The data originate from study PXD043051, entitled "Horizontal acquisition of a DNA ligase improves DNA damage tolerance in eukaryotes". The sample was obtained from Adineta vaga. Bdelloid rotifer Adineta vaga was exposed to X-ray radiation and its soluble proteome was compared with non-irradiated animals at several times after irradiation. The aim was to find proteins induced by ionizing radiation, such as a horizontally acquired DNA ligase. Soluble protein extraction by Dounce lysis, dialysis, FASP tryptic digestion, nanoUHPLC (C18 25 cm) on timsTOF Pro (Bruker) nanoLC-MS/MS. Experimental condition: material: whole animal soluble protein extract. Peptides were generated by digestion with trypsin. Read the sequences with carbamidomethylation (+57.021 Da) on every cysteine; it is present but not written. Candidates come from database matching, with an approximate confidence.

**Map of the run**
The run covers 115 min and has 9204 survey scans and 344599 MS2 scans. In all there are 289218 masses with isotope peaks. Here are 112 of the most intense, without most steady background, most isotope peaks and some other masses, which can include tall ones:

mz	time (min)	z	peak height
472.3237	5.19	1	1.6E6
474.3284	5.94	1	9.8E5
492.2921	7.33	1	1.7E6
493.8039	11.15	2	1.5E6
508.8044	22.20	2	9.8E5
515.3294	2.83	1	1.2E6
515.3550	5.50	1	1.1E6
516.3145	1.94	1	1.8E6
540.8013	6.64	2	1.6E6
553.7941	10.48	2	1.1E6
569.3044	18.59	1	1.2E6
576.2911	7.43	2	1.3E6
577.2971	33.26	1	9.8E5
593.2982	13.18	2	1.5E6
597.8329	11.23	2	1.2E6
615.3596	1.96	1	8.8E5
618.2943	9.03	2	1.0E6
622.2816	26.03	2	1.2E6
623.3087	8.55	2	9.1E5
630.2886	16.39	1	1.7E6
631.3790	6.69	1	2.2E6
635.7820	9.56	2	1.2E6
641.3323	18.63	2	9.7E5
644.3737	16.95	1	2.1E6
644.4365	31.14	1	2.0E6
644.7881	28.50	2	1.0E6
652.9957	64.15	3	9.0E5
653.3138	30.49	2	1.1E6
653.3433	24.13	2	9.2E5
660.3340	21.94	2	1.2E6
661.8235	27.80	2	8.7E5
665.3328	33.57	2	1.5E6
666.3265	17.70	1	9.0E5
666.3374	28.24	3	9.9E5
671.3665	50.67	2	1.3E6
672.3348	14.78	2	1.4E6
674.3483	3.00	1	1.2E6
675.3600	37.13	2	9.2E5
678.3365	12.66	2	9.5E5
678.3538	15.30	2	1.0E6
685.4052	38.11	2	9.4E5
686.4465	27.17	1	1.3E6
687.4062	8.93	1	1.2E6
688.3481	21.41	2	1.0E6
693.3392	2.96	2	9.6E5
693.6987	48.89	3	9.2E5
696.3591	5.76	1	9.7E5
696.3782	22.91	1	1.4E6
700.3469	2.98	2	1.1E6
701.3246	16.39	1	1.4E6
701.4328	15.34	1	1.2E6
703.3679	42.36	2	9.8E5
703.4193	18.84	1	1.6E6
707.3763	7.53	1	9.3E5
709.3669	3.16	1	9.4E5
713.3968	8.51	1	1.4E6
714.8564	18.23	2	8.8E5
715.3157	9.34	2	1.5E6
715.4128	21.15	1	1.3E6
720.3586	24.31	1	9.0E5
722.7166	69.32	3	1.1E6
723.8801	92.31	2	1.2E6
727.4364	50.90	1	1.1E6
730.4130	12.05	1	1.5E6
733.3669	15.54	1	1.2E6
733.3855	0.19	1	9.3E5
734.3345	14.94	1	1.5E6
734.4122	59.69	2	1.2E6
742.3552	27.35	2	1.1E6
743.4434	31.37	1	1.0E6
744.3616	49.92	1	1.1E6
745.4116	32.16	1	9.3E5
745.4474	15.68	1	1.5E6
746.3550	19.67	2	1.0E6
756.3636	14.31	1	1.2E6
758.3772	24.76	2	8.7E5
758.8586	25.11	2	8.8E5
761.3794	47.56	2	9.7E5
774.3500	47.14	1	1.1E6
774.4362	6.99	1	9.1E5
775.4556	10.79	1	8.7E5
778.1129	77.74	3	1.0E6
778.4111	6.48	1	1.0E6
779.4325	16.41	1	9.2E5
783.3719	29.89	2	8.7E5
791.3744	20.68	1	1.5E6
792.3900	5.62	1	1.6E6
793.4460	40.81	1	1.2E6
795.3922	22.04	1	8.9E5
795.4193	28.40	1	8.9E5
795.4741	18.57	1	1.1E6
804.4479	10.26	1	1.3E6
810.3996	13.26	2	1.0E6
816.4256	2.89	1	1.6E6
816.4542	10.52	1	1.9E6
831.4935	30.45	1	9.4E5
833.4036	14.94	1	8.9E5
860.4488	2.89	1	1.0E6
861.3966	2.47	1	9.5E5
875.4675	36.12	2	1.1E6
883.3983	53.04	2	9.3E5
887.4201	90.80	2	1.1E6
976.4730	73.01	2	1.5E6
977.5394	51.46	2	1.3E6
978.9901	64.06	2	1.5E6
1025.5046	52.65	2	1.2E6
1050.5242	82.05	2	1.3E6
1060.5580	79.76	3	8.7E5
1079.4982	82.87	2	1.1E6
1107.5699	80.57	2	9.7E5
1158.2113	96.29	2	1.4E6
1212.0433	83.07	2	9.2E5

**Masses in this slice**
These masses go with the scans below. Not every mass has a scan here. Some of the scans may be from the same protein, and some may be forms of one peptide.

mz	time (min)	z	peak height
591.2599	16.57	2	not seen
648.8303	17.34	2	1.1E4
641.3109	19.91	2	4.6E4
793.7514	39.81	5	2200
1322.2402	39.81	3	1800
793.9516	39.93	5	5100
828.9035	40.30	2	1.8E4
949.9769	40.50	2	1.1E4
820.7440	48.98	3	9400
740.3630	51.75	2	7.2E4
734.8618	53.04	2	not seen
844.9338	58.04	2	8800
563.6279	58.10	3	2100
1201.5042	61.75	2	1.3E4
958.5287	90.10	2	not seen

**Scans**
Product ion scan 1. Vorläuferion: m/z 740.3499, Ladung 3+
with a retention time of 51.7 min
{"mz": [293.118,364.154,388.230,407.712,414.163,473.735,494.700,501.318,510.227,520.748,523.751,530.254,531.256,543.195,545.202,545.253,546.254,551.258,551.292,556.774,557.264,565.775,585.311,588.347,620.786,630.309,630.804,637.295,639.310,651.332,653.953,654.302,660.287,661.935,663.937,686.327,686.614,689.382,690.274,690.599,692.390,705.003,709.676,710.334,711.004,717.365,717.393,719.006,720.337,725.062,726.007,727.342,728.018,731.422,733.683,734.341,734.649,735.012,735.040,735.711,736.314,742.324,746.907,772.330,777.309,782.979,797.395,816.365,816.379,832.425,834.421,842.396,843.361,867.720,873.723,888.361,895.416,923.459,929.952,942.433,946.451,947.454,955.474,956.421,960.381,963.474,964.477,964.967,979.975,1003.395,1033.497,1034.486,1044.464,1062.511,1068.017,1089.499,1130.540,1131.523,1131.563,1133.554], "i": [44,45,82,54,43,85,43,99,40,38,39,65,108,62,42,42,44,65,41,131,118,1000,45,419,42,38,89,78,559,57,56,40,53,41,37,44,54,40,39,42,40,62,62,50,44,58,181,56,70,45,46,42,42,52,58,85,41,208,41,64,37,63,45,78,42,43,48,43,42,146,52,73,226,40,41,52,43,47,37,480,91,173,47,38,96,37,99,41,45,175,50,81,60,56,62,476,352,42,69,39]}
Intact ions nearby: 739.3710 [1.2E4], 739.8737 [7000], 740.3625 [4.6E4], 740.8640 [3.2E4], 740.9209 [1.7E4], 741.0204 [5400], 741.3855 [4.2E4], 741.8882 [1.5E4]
Interpreted peaks: none
Putative peptide: none found

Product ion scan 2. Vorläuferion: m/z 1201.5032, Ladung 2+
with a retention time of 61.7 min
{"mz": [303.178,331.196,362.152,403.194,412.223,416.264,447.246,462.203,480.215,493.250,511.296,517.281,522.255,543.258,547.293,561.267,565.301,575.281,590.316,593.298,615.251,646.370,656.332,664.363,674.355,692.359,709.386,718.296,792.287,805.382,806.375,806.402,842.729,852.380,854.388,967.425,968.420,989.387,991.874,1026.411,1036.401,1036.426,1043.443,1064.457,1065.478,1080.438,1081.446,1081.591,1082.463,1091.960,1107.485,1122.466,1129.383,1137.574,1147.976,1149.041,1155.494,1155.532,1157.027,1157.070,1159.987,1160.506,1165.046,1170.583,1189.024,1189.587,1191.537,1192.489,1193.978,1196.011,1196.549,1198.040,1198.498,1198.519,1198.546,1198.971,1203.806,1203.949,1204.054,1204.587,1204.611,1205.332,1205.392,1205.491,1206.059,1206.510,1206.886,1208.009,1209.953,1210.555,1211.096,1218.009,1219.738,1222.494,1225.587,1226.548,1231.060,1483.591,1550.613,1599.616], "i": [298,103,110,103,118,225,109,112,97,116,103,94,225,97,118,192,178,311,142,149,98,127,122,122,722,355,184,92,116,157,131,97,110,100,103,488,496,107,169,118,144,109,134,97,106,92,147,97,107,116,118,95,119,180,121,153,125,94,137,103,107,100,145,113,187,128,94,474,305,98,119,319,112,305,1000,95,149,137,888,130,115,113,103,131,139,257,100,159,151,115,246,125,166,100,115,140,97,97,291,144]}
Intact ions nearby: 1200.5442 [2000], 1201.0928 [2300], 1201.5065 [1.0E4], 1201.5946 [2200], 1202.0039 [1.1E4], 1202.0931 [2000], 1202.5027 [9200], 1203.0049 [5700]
Interpreted peaks:
- y2, 303.178
- b4-H2O, 403.194
- y3, 416.264
- a6, 565.301
- b6-H2O, 575.281
- b6, 593.298
- y5-H2O, 656.332
- y5, 674.355
- b7, 692.359
- y11++, 718.296
- y6, 805.382
- b8, 852.380
- b9, 967.425
- b9 M+1, 968.420
- y17-NH3++, 1026.411
- b10, 1064.457
- y8, 1080.438
- y18-H2O++, 1082.463
- parent-H2O++, 1192.489
- y12, 1550.613
Putative peptide: YGISATVCDPEECDMEELQR (secure)

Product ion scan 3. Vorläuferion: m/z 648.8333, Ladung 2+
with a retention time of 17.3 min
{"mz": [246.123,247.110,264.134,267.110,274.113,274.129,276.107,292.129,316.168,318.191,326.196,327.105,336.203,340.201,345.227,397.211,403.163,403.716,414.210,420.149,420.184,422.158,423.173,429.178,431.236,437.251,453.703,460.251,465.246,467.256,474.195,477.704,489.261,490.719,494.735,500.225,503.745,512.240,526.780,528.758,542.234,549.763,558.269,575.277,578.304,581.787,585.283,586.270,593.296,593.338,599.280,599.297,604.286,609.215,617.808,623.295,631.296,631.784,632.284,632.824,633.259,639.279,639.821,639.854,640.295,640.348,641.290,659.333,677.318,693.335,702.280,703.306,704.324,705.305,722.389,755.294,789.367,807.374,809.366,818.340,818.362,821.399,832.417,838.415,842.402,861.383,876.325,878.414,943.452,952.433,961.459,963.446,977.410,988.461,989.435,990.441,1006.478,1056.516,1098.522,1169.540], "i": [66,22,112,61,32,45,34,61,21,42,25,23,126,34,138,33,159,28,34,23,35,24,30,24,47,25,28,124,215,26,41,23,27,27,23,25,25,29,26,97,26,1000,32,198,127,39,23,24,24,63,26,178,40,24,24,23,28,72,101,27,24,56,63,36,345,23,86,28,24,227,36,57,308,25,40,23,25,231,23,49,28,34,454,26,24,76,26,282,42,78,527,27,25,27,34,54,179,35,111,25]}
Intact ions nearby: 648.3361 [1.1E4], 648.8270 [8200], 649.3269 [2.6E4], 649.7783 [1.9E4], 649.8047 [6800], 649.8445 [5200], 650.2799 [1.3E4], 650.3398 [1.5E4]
Interpreted peaks:
- int(HE), 267.110
- b3-H2O, 318.191
- b3, 336.203
- y3, 345.227
- a4, 437.251
- y4, 460.251
- b4, 465.246
- y9++, 549.763
- y5, 575.277
- b5, 593.338
- y10++, 599.297
- parent-H2O++, 639.821
- y6, 704.324
- b6, 722.389
- y7, 832.417
- y8-H2O, 943.452
- b8, 952.433
- y8, 961.459
- y9, 1098.522
Putative peptide: VVHEKEDDLGR (secure)

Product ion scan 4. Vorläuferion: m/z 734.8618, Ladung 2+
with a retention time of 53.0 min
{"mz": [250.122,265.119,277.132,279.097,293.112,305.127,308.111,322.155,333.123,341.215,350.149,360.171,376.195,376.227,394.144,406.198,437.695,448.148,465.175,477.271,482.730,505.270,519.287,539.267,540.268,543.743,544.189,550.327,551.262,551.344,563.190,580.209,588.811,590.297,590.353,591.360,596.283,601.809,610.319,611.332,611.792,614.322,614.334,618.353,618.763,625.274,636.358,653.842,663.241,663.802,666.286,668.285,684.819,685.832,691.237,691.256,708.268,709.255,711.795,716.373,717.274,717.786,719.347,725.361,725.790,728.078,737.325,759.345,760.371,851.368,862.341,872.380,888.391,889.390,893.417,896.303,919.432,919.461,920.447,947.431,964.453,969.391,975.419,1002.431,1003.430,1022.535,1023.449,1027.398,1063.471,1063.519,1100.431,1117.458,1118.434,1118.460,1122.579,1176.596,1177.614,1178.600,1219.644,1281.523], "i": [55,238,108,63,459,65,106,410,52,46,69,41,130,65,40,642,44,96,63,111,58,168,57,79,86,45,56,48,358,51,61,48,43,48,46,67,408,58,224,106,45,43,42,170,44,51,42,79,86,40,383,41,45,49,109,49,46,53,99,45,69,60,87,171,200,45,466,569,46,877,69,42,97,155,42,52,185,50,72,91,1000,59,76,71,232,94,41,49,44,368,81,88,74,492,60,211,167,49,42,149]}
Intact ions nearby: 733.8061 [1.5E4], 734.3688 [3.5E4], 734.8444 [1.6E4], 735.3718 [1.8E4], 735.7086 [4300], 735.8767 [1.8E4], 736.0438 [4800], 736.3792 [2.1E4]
Interpreted peaks:
- a2, 265.119
- b2, 293.112
- b3, 406.198
- a4, 477.271
- y9++, 482.730
- b4, 505.270
- y5, 551.262
- y11++, 588.811
- a5, 590.353
- b5, 618.353
- y6, 666.286
- y7, 737.325
- y8, 851.368
- y9-NH3, 947.431
- y9, 964.453
- y10, 1063.519
- y11, 1176.596
Putative peptide: YELVINADGTSMR (secure)

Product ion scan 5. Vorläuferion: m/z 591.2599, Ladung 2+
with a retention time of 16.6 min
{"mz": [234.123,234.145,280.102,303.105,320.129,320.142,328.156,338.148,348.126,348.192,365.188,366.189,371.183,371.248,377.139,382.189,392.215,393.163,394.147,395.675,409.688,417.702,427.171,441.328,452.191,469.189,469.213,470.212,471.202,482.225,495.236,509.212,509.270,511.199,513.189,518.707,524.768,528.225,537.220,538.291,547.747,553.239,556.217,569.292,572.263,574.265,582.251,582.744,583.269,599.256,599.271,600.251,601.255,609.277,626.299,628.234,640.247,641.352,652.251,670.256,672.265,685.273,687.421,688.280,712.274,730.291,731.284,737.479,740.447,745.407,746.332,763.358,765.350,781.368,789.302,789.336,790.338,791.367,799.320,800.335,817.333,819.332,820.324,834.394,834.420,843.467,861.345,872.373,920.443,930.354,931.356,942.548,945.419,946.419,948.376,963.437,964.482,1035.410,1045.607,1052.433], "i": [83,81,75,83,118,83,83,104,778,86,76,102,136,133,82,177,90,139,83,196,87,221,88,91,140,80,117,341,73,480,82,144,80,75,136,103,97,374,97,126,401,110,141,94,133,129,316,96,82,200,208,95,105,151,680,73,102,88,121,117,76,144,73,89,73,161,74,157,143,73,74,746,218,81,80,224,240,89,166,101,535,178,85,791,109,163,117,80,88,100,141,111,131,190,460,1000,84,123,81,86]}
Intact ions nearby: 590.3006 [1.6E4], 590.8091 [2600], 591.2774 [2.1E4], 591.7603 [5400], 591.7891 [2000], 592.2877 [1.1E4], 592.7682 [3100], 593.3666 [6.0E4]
Interpreted peaks:
- y2, 234.145
- a3, 320.129
- int(EAH), 338.148
- b3, 348.126
- y3, 365.188
- y6++, 382.189
- int(NFM), 393.163
- y7++, 417.702
- int(EAHN), 452.191
- int(MEAH), 469.189
- y8++, 482.225
- y4-NH3, 495.236
- a5, 528.225
- y9++, 547.747
- b5, 556.217
- parent-H2O++, 582.251
- parent-NH3++, 582.744
- y5-NH3, 609.277
- y5, 626.299
- b6-H2O, 652.251
- b6, 670.256
- y6-NH3, 746.332
- y6, 763.358
- a7, 789.336
- b7-H2O, 799.320
- b7, 817.333
- y7, 834.394
- b8-H2O, 930.354
- b8-NH3, 931.356
- y8-H2O, 945.419
- y8-NH3, 946.419
- b8, 948.376
- y8, 963.437
- b9, 1035.410
Putative peptide: SMEAHNFMSK (secure)

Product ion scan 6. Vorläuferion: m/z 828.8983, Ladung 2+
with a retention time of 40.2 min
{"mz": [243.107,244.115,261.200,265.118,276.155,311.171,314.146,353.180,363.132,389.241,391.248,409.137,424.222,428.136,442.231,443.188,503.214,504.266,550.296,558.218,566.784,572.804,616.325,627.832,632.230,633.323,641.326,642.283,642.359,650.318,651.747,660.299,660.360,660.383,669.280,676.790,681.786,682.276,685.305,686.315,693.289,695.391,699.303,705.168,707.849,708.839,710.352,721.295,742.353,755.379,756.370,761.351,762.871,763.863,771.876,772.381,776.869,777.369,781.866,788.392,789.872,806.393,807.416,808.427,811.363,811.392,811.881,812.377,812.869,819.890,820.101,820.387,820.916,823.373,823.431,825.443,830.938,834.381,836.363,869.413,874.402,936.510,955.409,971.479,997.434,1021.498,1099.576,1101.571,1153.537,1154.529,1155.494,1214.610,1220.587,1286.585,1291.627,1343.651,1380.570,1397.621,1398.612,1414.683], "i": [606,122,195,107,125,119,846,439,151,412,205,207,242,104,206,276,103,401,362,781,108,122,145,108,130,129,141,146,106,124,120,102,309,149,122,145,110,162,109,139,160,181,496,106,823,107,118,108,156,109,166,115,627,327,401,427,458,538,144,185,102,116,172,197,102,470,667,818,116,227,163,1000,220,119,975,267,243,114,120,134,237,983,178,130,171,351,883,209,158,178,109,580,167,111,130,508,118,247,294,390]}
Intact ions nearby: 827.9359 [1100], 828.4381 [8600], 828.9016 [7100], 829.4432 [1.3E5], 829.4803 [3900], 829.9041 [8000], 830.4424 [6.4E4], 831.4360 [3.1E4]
Interpreted peaks:
- b2, 243.107
- b3, 314.146
- y3, 389.241
- b4, 443.188
- y4, 504.266
- y8++, 550.296
- b5, 558.218
- y5-H2O, 642.359
- y5, 660.360
- b11++, 699.303
- y11++, 707.849
- y12-H2O++, 762.871
- y12++, 771.876
- y12++ M+1, 772.381
- y6-NH3, 806.393
- parent-H2O++, 819.890
- parent-NH3++, 820.387
- y6, 823.431
- y7, 936.510
- b8, 997.434
- y8, 1099.576
- b9, 1153.537
- y9, 1214.610
- y10, 1343.651
- b11-NH3, 1380.570
- b11, 1397.621
- y11, 1414.683
Putative peptide: NQAEDYLYRDELK (secure)

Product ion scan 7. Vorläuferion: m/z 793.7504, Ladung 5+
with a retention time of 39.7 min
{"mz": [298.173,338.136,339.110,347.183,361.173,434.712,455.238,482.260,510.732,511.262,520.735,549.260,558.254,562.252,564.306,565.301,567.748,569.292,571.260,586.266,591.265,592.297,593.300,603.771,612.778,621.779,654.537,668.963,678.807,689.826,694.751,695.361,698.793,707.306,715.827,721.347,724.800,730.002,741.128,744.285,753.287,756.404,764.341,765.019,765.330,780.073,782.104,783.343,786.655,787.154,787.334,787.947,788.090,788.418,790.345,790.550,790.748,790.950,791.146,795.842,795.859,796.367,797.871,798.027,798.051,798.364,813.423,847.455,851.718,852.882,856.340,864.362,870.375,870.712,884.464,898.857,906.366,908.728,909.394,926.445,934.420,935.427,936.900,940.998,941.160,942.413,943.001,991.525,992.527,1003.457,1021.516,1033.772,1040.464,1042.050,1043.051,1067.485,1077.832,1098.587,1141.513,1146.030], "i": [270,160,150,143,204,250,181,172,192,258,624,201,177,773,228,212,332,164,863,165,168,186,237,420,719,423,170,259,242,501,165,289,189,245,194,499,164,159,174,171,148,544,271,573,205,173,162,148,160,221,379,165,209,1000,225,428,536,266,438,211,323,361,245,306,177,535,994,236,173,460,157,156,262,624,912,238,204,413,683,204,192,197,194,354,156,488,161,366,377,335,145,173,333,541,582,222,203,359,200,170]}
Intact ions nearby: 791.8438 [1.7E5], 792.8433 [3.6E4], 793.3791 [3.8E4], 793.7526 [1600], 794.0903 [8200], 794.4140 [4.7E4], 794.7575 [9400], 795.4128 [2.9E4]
Interpreted peaks:
- b6++, 361.173
- b7++, 434.712
- b4, 455.238
- y9++, 511.262
- b9++, 520.735
- b10-H2O++, 562.252
- a5, 564.306
- b10++, 571.260
- b5, 592.297
- b11-H2O++, 612.778
- b11++, 621.779
- y17+++, 668.963
- b12++, 678.807
- y12++, 689.826
- b13-NH3++, 698.793
- b13++, 707.306
- b6, 721.347
- y6, 756.404
- y21+++, 764.341
- b14++, 787.334
- parent-NH3^5, 790.345
- parent-NH3^5 M+1, 790.550
- parent-NH3^5 M+2, 790.748
- parent-NH3^5 M+3, 790.950
- y14++, 795.859
- y14++ M+1, 796.367
- y22+++, 798.027
- y22+++ M+1, 798.364
- y7, 813.423
- y15++, 852.882
- y24+++, 870.375
- y24+++ M+1, 870.712
- y8, 884.464
- y16++, 934.420
- b18-NH3++, 936.900
- y9, 1021.516
- b9, 1040.464
- b10, 1141.513
- y21++, 1146.030
Putative peptide: GFHIHEFGDTTNGCTSAGAHYNPDNNEHAGPQDQLR (secure)

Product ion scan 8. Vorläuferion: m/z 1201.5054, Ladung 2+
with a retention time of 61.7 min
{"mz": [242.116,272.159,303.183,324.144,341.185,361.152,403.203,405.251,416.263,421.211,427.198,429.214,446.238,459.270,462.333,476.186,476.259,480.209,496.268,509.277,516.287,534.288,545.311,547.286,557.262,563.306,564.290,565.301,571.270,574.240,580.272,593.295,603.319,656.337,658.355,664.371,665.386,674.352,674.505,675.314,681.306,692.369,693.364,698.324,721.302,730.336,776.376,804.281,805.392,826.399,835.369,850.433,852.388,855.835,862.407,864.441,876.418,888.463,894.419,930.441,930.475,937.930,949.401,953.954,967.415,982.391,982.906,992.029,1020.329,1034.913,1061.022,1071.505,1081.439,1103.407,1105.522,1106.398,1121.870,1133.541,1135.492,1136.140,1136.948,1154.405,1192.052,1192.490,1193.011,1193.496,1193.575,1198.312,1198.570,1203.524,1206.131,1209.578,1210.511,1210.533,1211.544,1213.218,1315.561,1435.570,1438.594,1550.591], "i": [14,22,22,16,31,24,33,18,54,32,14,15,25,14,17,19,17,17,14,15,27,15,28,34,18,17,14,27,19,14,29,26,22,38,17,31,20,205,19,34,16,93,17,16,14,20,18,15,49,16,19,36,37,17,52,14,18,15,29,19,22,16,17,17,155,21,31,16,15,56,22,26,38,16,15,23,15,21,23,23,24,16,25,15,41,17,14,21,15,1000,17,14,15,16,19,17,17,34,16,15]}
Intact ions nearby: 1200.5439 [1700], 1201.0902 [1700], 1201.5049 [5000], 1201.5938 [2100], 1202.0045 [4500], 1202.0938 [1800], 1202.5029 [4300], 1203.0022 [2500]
Same precursor as scan 2 and at about the same time. Shared peaks include scan 2's b7, b8, b9, y2, y3, y5, y6 and y12.
Interpreted peaks:
- int(ISA), 272.159
- y2, 303.183
- b4-H2O, 403.203
- y3, 416.263
- b4, 421.211
- int(TVCD), 476.186
- y4, 545.311
- a6, 565.301
- b6, 593.295
- y5-H2O, 656.337
- a7, 664.371
- y5, 674.352
- b7, 692.369
- y6, 805.392
- b8, 852.388
- y13++, 855.835
- b9-H2O, 949.401
- b9, 967.415
- y16-H2O++, 982.391
- y16-NH3++, 982.906
- y17++, 1034.913
- parent-H2O++, 1192.490
- parent-NH3++, 1193.011
- b11, 1193.496
- y11, 1435.570
- y12, 1550.591
Putative peptide: YGISATVCDPEECDMEELQR (secure)

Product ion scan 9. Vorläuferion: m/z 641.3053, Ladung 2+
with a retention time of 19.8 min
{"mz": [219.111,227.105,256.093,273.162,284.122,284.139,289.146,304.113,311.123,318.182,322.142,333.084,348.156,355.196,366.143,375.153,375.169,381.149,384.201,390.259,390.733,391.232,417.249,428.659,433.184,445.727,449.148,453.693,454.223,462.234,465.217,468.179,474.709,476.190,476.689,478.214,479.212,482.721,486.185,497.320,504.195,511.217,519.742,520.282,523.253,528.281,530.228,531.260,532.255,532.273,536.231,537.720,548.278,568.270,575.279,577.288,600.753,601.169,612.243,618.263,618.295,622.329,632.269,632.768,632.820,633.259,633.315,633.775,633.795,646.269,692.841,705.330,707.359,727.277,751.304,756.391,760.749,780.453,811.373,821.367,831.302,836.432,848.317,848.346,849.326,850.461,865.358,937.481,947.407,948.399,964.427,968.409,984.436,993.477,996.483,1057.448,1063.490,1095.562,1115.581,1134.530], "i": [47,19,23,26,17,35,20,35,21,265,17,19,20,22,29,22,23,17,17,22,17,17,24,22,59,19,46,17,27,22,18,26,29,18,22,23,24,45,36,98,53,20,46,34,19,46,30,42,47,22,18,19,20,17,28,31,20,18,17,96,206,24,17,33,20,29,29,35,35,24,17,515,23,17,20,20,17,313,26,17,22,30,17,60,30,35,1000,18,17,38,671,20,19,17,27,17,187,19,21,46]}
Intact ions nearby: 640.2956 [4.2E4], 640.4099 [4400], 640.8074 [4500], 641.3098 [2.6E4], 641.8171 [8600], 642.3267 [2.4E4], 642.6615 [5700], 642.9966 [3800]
Interpreted peaks:
- b2, 219.111
- b3, 318.182
- b4, 417.249
- y7++, 433.184
- int(CSSN), 449.148
- y8++, 482.721
- y9-H2O++, 523.253
- y4, 531.260
- y9++, 532.255
- b5, 577.288
- y5, 618.295
- y6, 705.330
- b8-NH3, 848.346
- y7, 865.358
- y8-NH3, 947.407
- y8, 964.427
- y9, 1063.490
- y10, 1134.530
Putative peptide: FAVVCSSNQNR (secure)

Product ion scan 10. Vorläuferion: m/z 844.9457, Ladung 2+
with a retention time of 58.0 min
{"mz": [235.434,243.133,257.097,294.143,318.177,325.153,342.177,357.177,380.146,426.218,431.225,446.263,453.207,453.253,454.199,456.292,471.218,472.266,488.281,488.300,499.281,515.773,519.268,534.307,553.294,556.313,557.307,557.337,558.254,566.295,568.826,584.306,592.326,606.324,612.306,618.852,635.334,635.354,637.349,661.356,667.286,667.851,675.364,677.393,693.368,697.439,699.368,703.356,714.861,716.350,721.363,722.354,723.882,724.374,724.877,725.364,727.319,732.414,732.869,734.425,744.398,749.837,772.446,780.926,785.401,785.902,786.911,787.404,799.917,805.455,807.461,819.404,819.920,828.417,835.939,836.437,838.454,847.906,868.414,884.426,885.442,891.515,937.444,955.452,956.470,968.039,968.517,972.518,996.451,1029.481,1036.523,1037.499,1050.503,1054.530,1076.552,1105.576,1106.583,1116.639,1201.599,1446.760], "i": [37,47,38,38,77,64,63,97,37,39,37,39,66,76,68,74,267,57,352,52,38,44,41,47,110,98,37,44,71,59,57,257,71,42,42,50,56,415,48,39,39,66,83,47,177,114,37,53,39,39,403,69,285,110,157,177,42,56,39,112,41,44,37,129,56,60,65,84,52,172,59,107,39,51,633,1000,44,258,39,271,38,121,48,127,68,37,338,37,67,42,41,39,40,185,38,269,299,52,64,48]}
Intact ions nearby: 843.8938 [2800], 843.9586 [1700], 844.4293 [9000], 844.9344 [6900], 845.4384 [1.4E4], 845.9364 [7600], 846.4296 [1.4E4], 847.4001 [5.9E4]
Interpreted peaks:
- b2, 243.133
- y3, 318.177
- int(LNN), 342.177
- b3, 357.177
- b4-H2O, 453.207
- b4-NH3, 454.199
- b4, 471.218
- y5, 488.281
- y10++, 553.294
- b5-H2O, 566.295
- b5, 584.306
- y6, 635.354
- a6, 693.368
- b6-H2O, 703.356
- b13++, 714.861
- b6, 721.363
- y13++, 723.882
- y7, 734.425
- y8, 805.455
- parent-H2O++, 835.939
- parent-NH3++, 836.437
- b7, 884.426
- b8-H2O, 937.444
- b8, 955.452
- y9, 968.517
- b9-H2O, 1036.523
- b9-NH3, 1037.499
- b9, 1054.530
- y10, 1105.576
- y10 M+1, 1106.583
- b10, 1201.599
- y13, 1446.760
Putative peptide: ELNNLHYAVFGLGNK (secure)

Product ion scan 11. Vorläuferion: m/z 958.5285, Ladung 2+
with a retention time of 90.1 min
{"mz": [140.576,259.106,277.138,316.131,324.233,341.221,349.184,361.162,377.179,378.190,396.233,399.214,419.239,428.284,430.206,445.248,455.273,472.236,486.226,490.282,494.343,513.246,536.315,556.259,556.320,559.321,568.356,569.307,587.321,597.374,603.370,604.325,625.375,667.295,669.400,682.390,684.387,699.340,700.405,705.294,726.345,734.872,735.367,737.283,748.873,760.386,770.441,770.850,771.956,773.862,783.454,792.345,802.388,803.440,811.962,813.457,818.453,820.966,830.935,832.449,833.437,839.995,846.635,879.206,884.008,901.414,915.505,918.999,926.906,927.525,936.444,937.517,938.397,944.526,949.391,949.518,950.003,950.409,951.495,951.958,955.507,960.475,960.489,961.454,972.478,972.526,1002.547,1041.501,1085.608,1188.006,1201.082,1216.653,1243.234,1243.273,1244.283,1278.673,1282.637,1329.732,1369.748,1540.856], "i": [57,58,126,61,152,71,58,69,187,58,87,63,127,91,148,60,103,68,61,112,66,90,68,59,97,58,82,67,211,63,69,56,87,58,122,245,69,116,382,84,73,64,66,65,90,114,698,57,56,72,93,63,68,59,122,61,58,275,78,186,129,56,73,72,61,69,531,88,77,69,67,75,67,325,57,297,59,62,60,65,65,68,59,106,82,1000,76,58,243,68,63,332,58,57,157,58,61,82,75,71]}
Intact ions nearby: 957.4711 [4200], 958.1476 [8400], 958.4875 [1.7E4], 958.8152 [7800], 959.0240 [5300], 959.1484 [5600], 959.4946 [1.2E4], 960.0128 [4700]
Interpreted peaks:
- b2-NH3, 259.106
- a3, 349.184
- b3, 377.179
- y3, 419.239
- y4, 490.282
- a5, 559.321
- int(PIIMI), 568.356
- b5-H2O, 569.307
- b5, 587.321
- y5, 603.370
- int(PIIMIG), 625.375
- b6-H2O, 682.390
- b6, 700.405
- y15++, 770.441
- y16-H2O++, 811.962
- y8, 818.453
- y16++, 820.966
- y9, 915.505
- b8, 944.526
- parent-H2O++, 949.518
- parent-NH3++, 950.003
- y10-NH3, 955.507
- y10, 972.526
- y11, 1085.608
- y12, 1216.653
- y13, 1329.732
Putative peptide: FQTPIIMIGPGTGLAPFR (secure)

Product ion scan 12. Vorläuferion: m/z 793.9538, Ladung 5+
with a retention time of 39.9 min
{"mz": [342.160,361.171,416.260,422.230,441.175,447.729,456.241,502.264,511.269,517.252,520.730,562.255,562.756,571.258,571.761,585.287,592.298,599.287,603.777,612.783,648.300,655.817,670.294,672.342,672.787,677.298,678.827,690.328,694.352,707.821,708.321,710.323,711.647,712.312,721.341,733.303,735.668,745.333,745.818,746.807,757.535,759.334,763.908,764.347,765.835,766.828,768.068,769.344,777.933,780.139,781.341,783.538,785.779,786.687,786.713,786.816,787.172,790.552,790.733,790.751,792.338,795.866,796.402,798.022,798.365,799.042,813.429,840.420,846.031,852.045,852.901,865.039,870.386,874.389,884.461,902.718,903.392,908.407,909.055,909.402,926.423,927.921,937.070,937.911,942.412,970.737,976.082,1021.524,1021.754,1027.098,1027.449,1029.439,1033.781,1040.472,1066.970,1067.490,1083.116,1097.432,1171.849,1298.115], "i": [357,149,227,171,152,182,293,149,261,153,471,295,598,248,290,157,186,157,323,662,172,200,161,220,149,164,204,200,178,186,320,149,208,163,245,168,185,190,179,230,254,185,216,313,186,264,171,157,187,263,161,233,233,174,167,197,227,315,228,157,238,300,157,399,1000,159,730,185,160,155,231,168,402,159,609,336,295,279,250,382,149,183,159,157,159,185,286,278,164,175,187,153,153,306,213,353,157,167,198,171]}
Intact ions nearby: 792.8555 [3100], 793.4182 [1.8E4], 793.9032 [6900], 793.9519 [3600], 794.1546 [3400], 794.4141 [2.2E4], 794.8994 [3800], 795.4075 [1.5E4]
Interpreted peaks:
- b3, 342.160
- b6++, 361.171
- y3, 416.260
- int(NPDN), 441.175
- y9-H2O++, 502.264
- y9++, 511.269
- int(HIHE), 517.252
- b9++, 520.730
- b10-H2O++, 562.255
- b10-H2O++ M+1, 562.756
- b10++, 571.258
- b10++ M+1, 571.761
- b5, 592.298
- b11-H2O++, 612.783
- b12-NH3++, 670.294
- y19+++, 711.647
- b6, 721.341
- y21+++, 764.347
- b22+++, 792.338
- y14++, 795.866
- y7-NH3, 796.402
- y22+++, 798.022
- y7, 813.429
- y15++, 852.901
- y24+++, 870.386
- y8, 884.461
- y25+++, 908.407
- y9, 1021.524
- b9, 1040.472
- y19++, 1066.970
Putative peptide: GFHIHEFGDTTNGCTSAGAHYNPDNNEHAGPQDQLR selected as M+1 (uncertain); alternatively GFHIHEFGDTTN[Deamidated]GCTSAGAHYNPDNNEHAGPQDQLR (outside chance)

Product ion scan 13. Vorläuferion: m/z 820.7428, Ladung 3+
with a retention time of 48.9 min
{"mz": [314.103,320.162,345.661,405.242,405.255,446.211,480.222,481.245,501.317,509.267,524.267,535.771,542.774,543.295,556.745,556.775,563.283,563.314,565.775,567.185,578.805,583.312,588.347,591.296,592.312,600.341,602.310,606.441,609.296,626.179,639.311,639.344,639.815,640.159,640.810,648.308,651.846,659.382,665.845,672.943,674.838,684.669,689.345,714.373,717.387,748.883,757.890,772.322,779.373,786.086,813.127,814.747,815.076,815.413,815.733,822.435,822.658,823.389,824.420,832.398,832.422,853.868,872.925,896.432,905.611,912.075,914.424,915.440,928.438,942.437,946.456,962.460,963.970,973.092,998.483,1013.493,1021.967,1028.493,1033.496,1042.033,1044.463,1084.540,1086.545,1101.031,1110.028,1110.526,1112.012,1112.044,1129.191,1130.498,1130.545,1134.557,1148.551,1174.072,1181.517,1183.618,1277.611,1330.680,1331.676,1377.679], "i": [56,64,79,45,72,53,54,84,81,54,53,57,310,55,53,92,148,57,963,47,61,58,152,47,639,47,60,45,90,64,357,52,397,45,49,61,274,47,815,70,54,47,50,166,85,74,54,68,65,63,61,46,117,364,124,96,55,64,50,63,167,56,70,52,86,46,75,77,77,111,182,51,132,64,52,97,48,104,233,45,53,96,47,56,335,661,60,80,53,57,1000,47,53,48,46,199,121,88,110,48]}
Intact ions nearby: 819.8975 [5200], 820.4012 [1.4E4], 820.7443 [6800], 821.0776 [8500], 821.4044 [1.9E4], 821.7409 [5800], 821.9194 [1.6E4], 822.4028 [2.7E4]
Interpreted peaks: none
Putative peptide: unknown

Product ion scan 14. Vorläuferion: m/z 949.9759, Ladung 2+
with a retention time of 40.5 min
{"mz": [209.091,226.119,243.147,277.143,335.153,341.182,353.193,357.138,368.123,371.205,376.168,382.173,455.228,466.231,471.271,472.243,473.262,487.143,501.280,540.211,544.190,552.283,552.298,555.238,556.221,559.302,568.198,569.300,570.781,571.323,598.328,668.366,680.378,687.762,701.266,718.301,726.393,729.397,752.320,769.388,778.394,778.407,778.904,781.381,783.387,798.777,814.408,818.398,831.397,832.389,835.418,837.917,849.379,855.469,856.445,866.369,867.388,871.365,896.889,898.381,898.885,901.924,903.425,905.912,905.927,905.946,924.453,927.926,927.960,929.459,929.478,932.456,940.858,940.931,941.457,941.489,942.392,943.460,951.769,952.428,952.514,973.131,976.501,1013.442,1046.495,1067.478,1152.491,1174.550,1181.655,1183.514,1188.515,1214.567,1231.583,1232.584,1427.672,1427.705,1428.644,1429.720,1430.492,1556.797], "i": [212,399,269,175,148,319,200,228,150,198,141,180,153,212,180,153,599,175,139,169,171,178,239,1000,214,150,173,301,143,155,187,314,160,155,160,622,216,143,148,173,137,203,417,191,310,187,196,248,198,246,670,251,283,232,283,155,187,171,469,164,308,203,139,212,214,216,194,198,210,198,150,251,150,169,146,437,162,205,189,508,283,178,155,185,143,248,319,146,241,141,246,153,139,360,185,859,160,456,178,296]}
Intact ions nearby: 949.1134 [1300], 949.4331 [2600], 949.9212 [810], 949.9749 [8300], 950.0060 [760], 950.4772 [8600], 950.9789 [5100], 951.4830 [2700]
Interpreted peaks:
- y2, 335.153
- int(QNK), 371.205
- b4-NH3, 455.228
- b4, 472.243
- int(YYGC), 544.190
- b5-NH3, 552.283
- y4, 555.238
- b5, 569.300
- b6, 668.366
- y5-NH3, 701.266
- y5, 718.301
- y13-H2O++, 769.388
- y13++, 778.407
- y6, 831.397
- y14++, 835.418
- parent-NH3++, 941.457
- y9, 1174.550
- b11, 1181.655
- y10-NH3, 1214.567
- y10, 1231.583
- y12, 1427.705
Putative peptide: TQNKPVGETILYYGCR (secure)

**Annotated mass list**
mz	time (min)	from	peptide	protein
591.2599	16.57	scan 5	SMEAHNFMSK	protein-serine/threonine phosphatase (A0A815QAY2)
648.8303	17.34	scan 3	VVHEKEDDLGR	protein-serine/threonine phosphatase (A0A815QAY2)
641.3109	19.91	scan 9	FAVVCSSNQNR	protein-serine/threonine phosphatase (A0A815QAY2)
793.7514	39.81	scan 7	GFHIHEFGDTTNGCTSAGAHYNPDNNEHAGPQDQLR	protein-serine/threonine phosphatase (A0A815QAY2)
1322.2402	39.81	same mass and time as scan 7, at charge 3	GFHIHEFGDTTNGCTSAGAHYNPDNNEHAGPQDQLR	protein-serine/threonine phosphatase (A0A815QAY2)
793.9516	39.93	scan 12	GFHIHEFGDTTNGCTSAGAHYNPDNNEHAGPQDQLR selected as M+1 (uncertain)	protein-serine/threonine phosphatase (A0A815QAY2)
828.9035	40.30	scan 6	NQAEDYLYRDELK	NADPH--cytochrome P450 reductase (A0A814FMG2)
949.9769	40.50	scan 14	TQNKPVGETILYYGCR	NADPH--cytochrome P450 reductase (A0A814FMG2)
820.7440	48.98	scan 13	not assigned	-
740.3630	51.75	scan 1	not assigned	-
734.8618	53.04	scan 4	YELVINADGTSMR	NADPH--cytochrome P450 reductase (A0A814FMG2)
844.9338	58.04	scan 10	ELNNLHYAVFGLGNK	NADPH--cytochrome P450 reductase (A0A814FMG2)
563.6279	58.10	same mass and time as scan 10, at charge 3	ELNNLHYAVFGLGNK	NADPH--cytochrome P450 reductase (A0A814FMG2)
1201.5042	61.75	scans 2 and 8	YGISATVCDPEECDMEELQR	NADPH--cytochrome P450 reductase (A0A814FMG2)
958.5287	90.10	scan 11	FQTPIIMIGPGTGLAPFR	NADPH--cytochrome P450 reductase (A0A814FMG2)

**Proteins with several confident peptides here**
- Scans 2, 4, 6, 8, 10, 11 and 14: 6 peptides of NADPH--cytochrome P450 reductase (EDS130_LOCUS21481, A0A814FMG2, Adineta ricciae). These scans cover residues 105-124, 162-176, 231-243, 536-553 and 564-592 of its 689 residues.
- Scans 3, 5, 7, 9 and 12: 4 peptides of protein-serine/threonine phosphatase (XAT740_LOCUS37392, A0A815QAY2, Adineta ricciae). These scans cover residues 67-102, 141-151 and 207-227 of its 393 residues.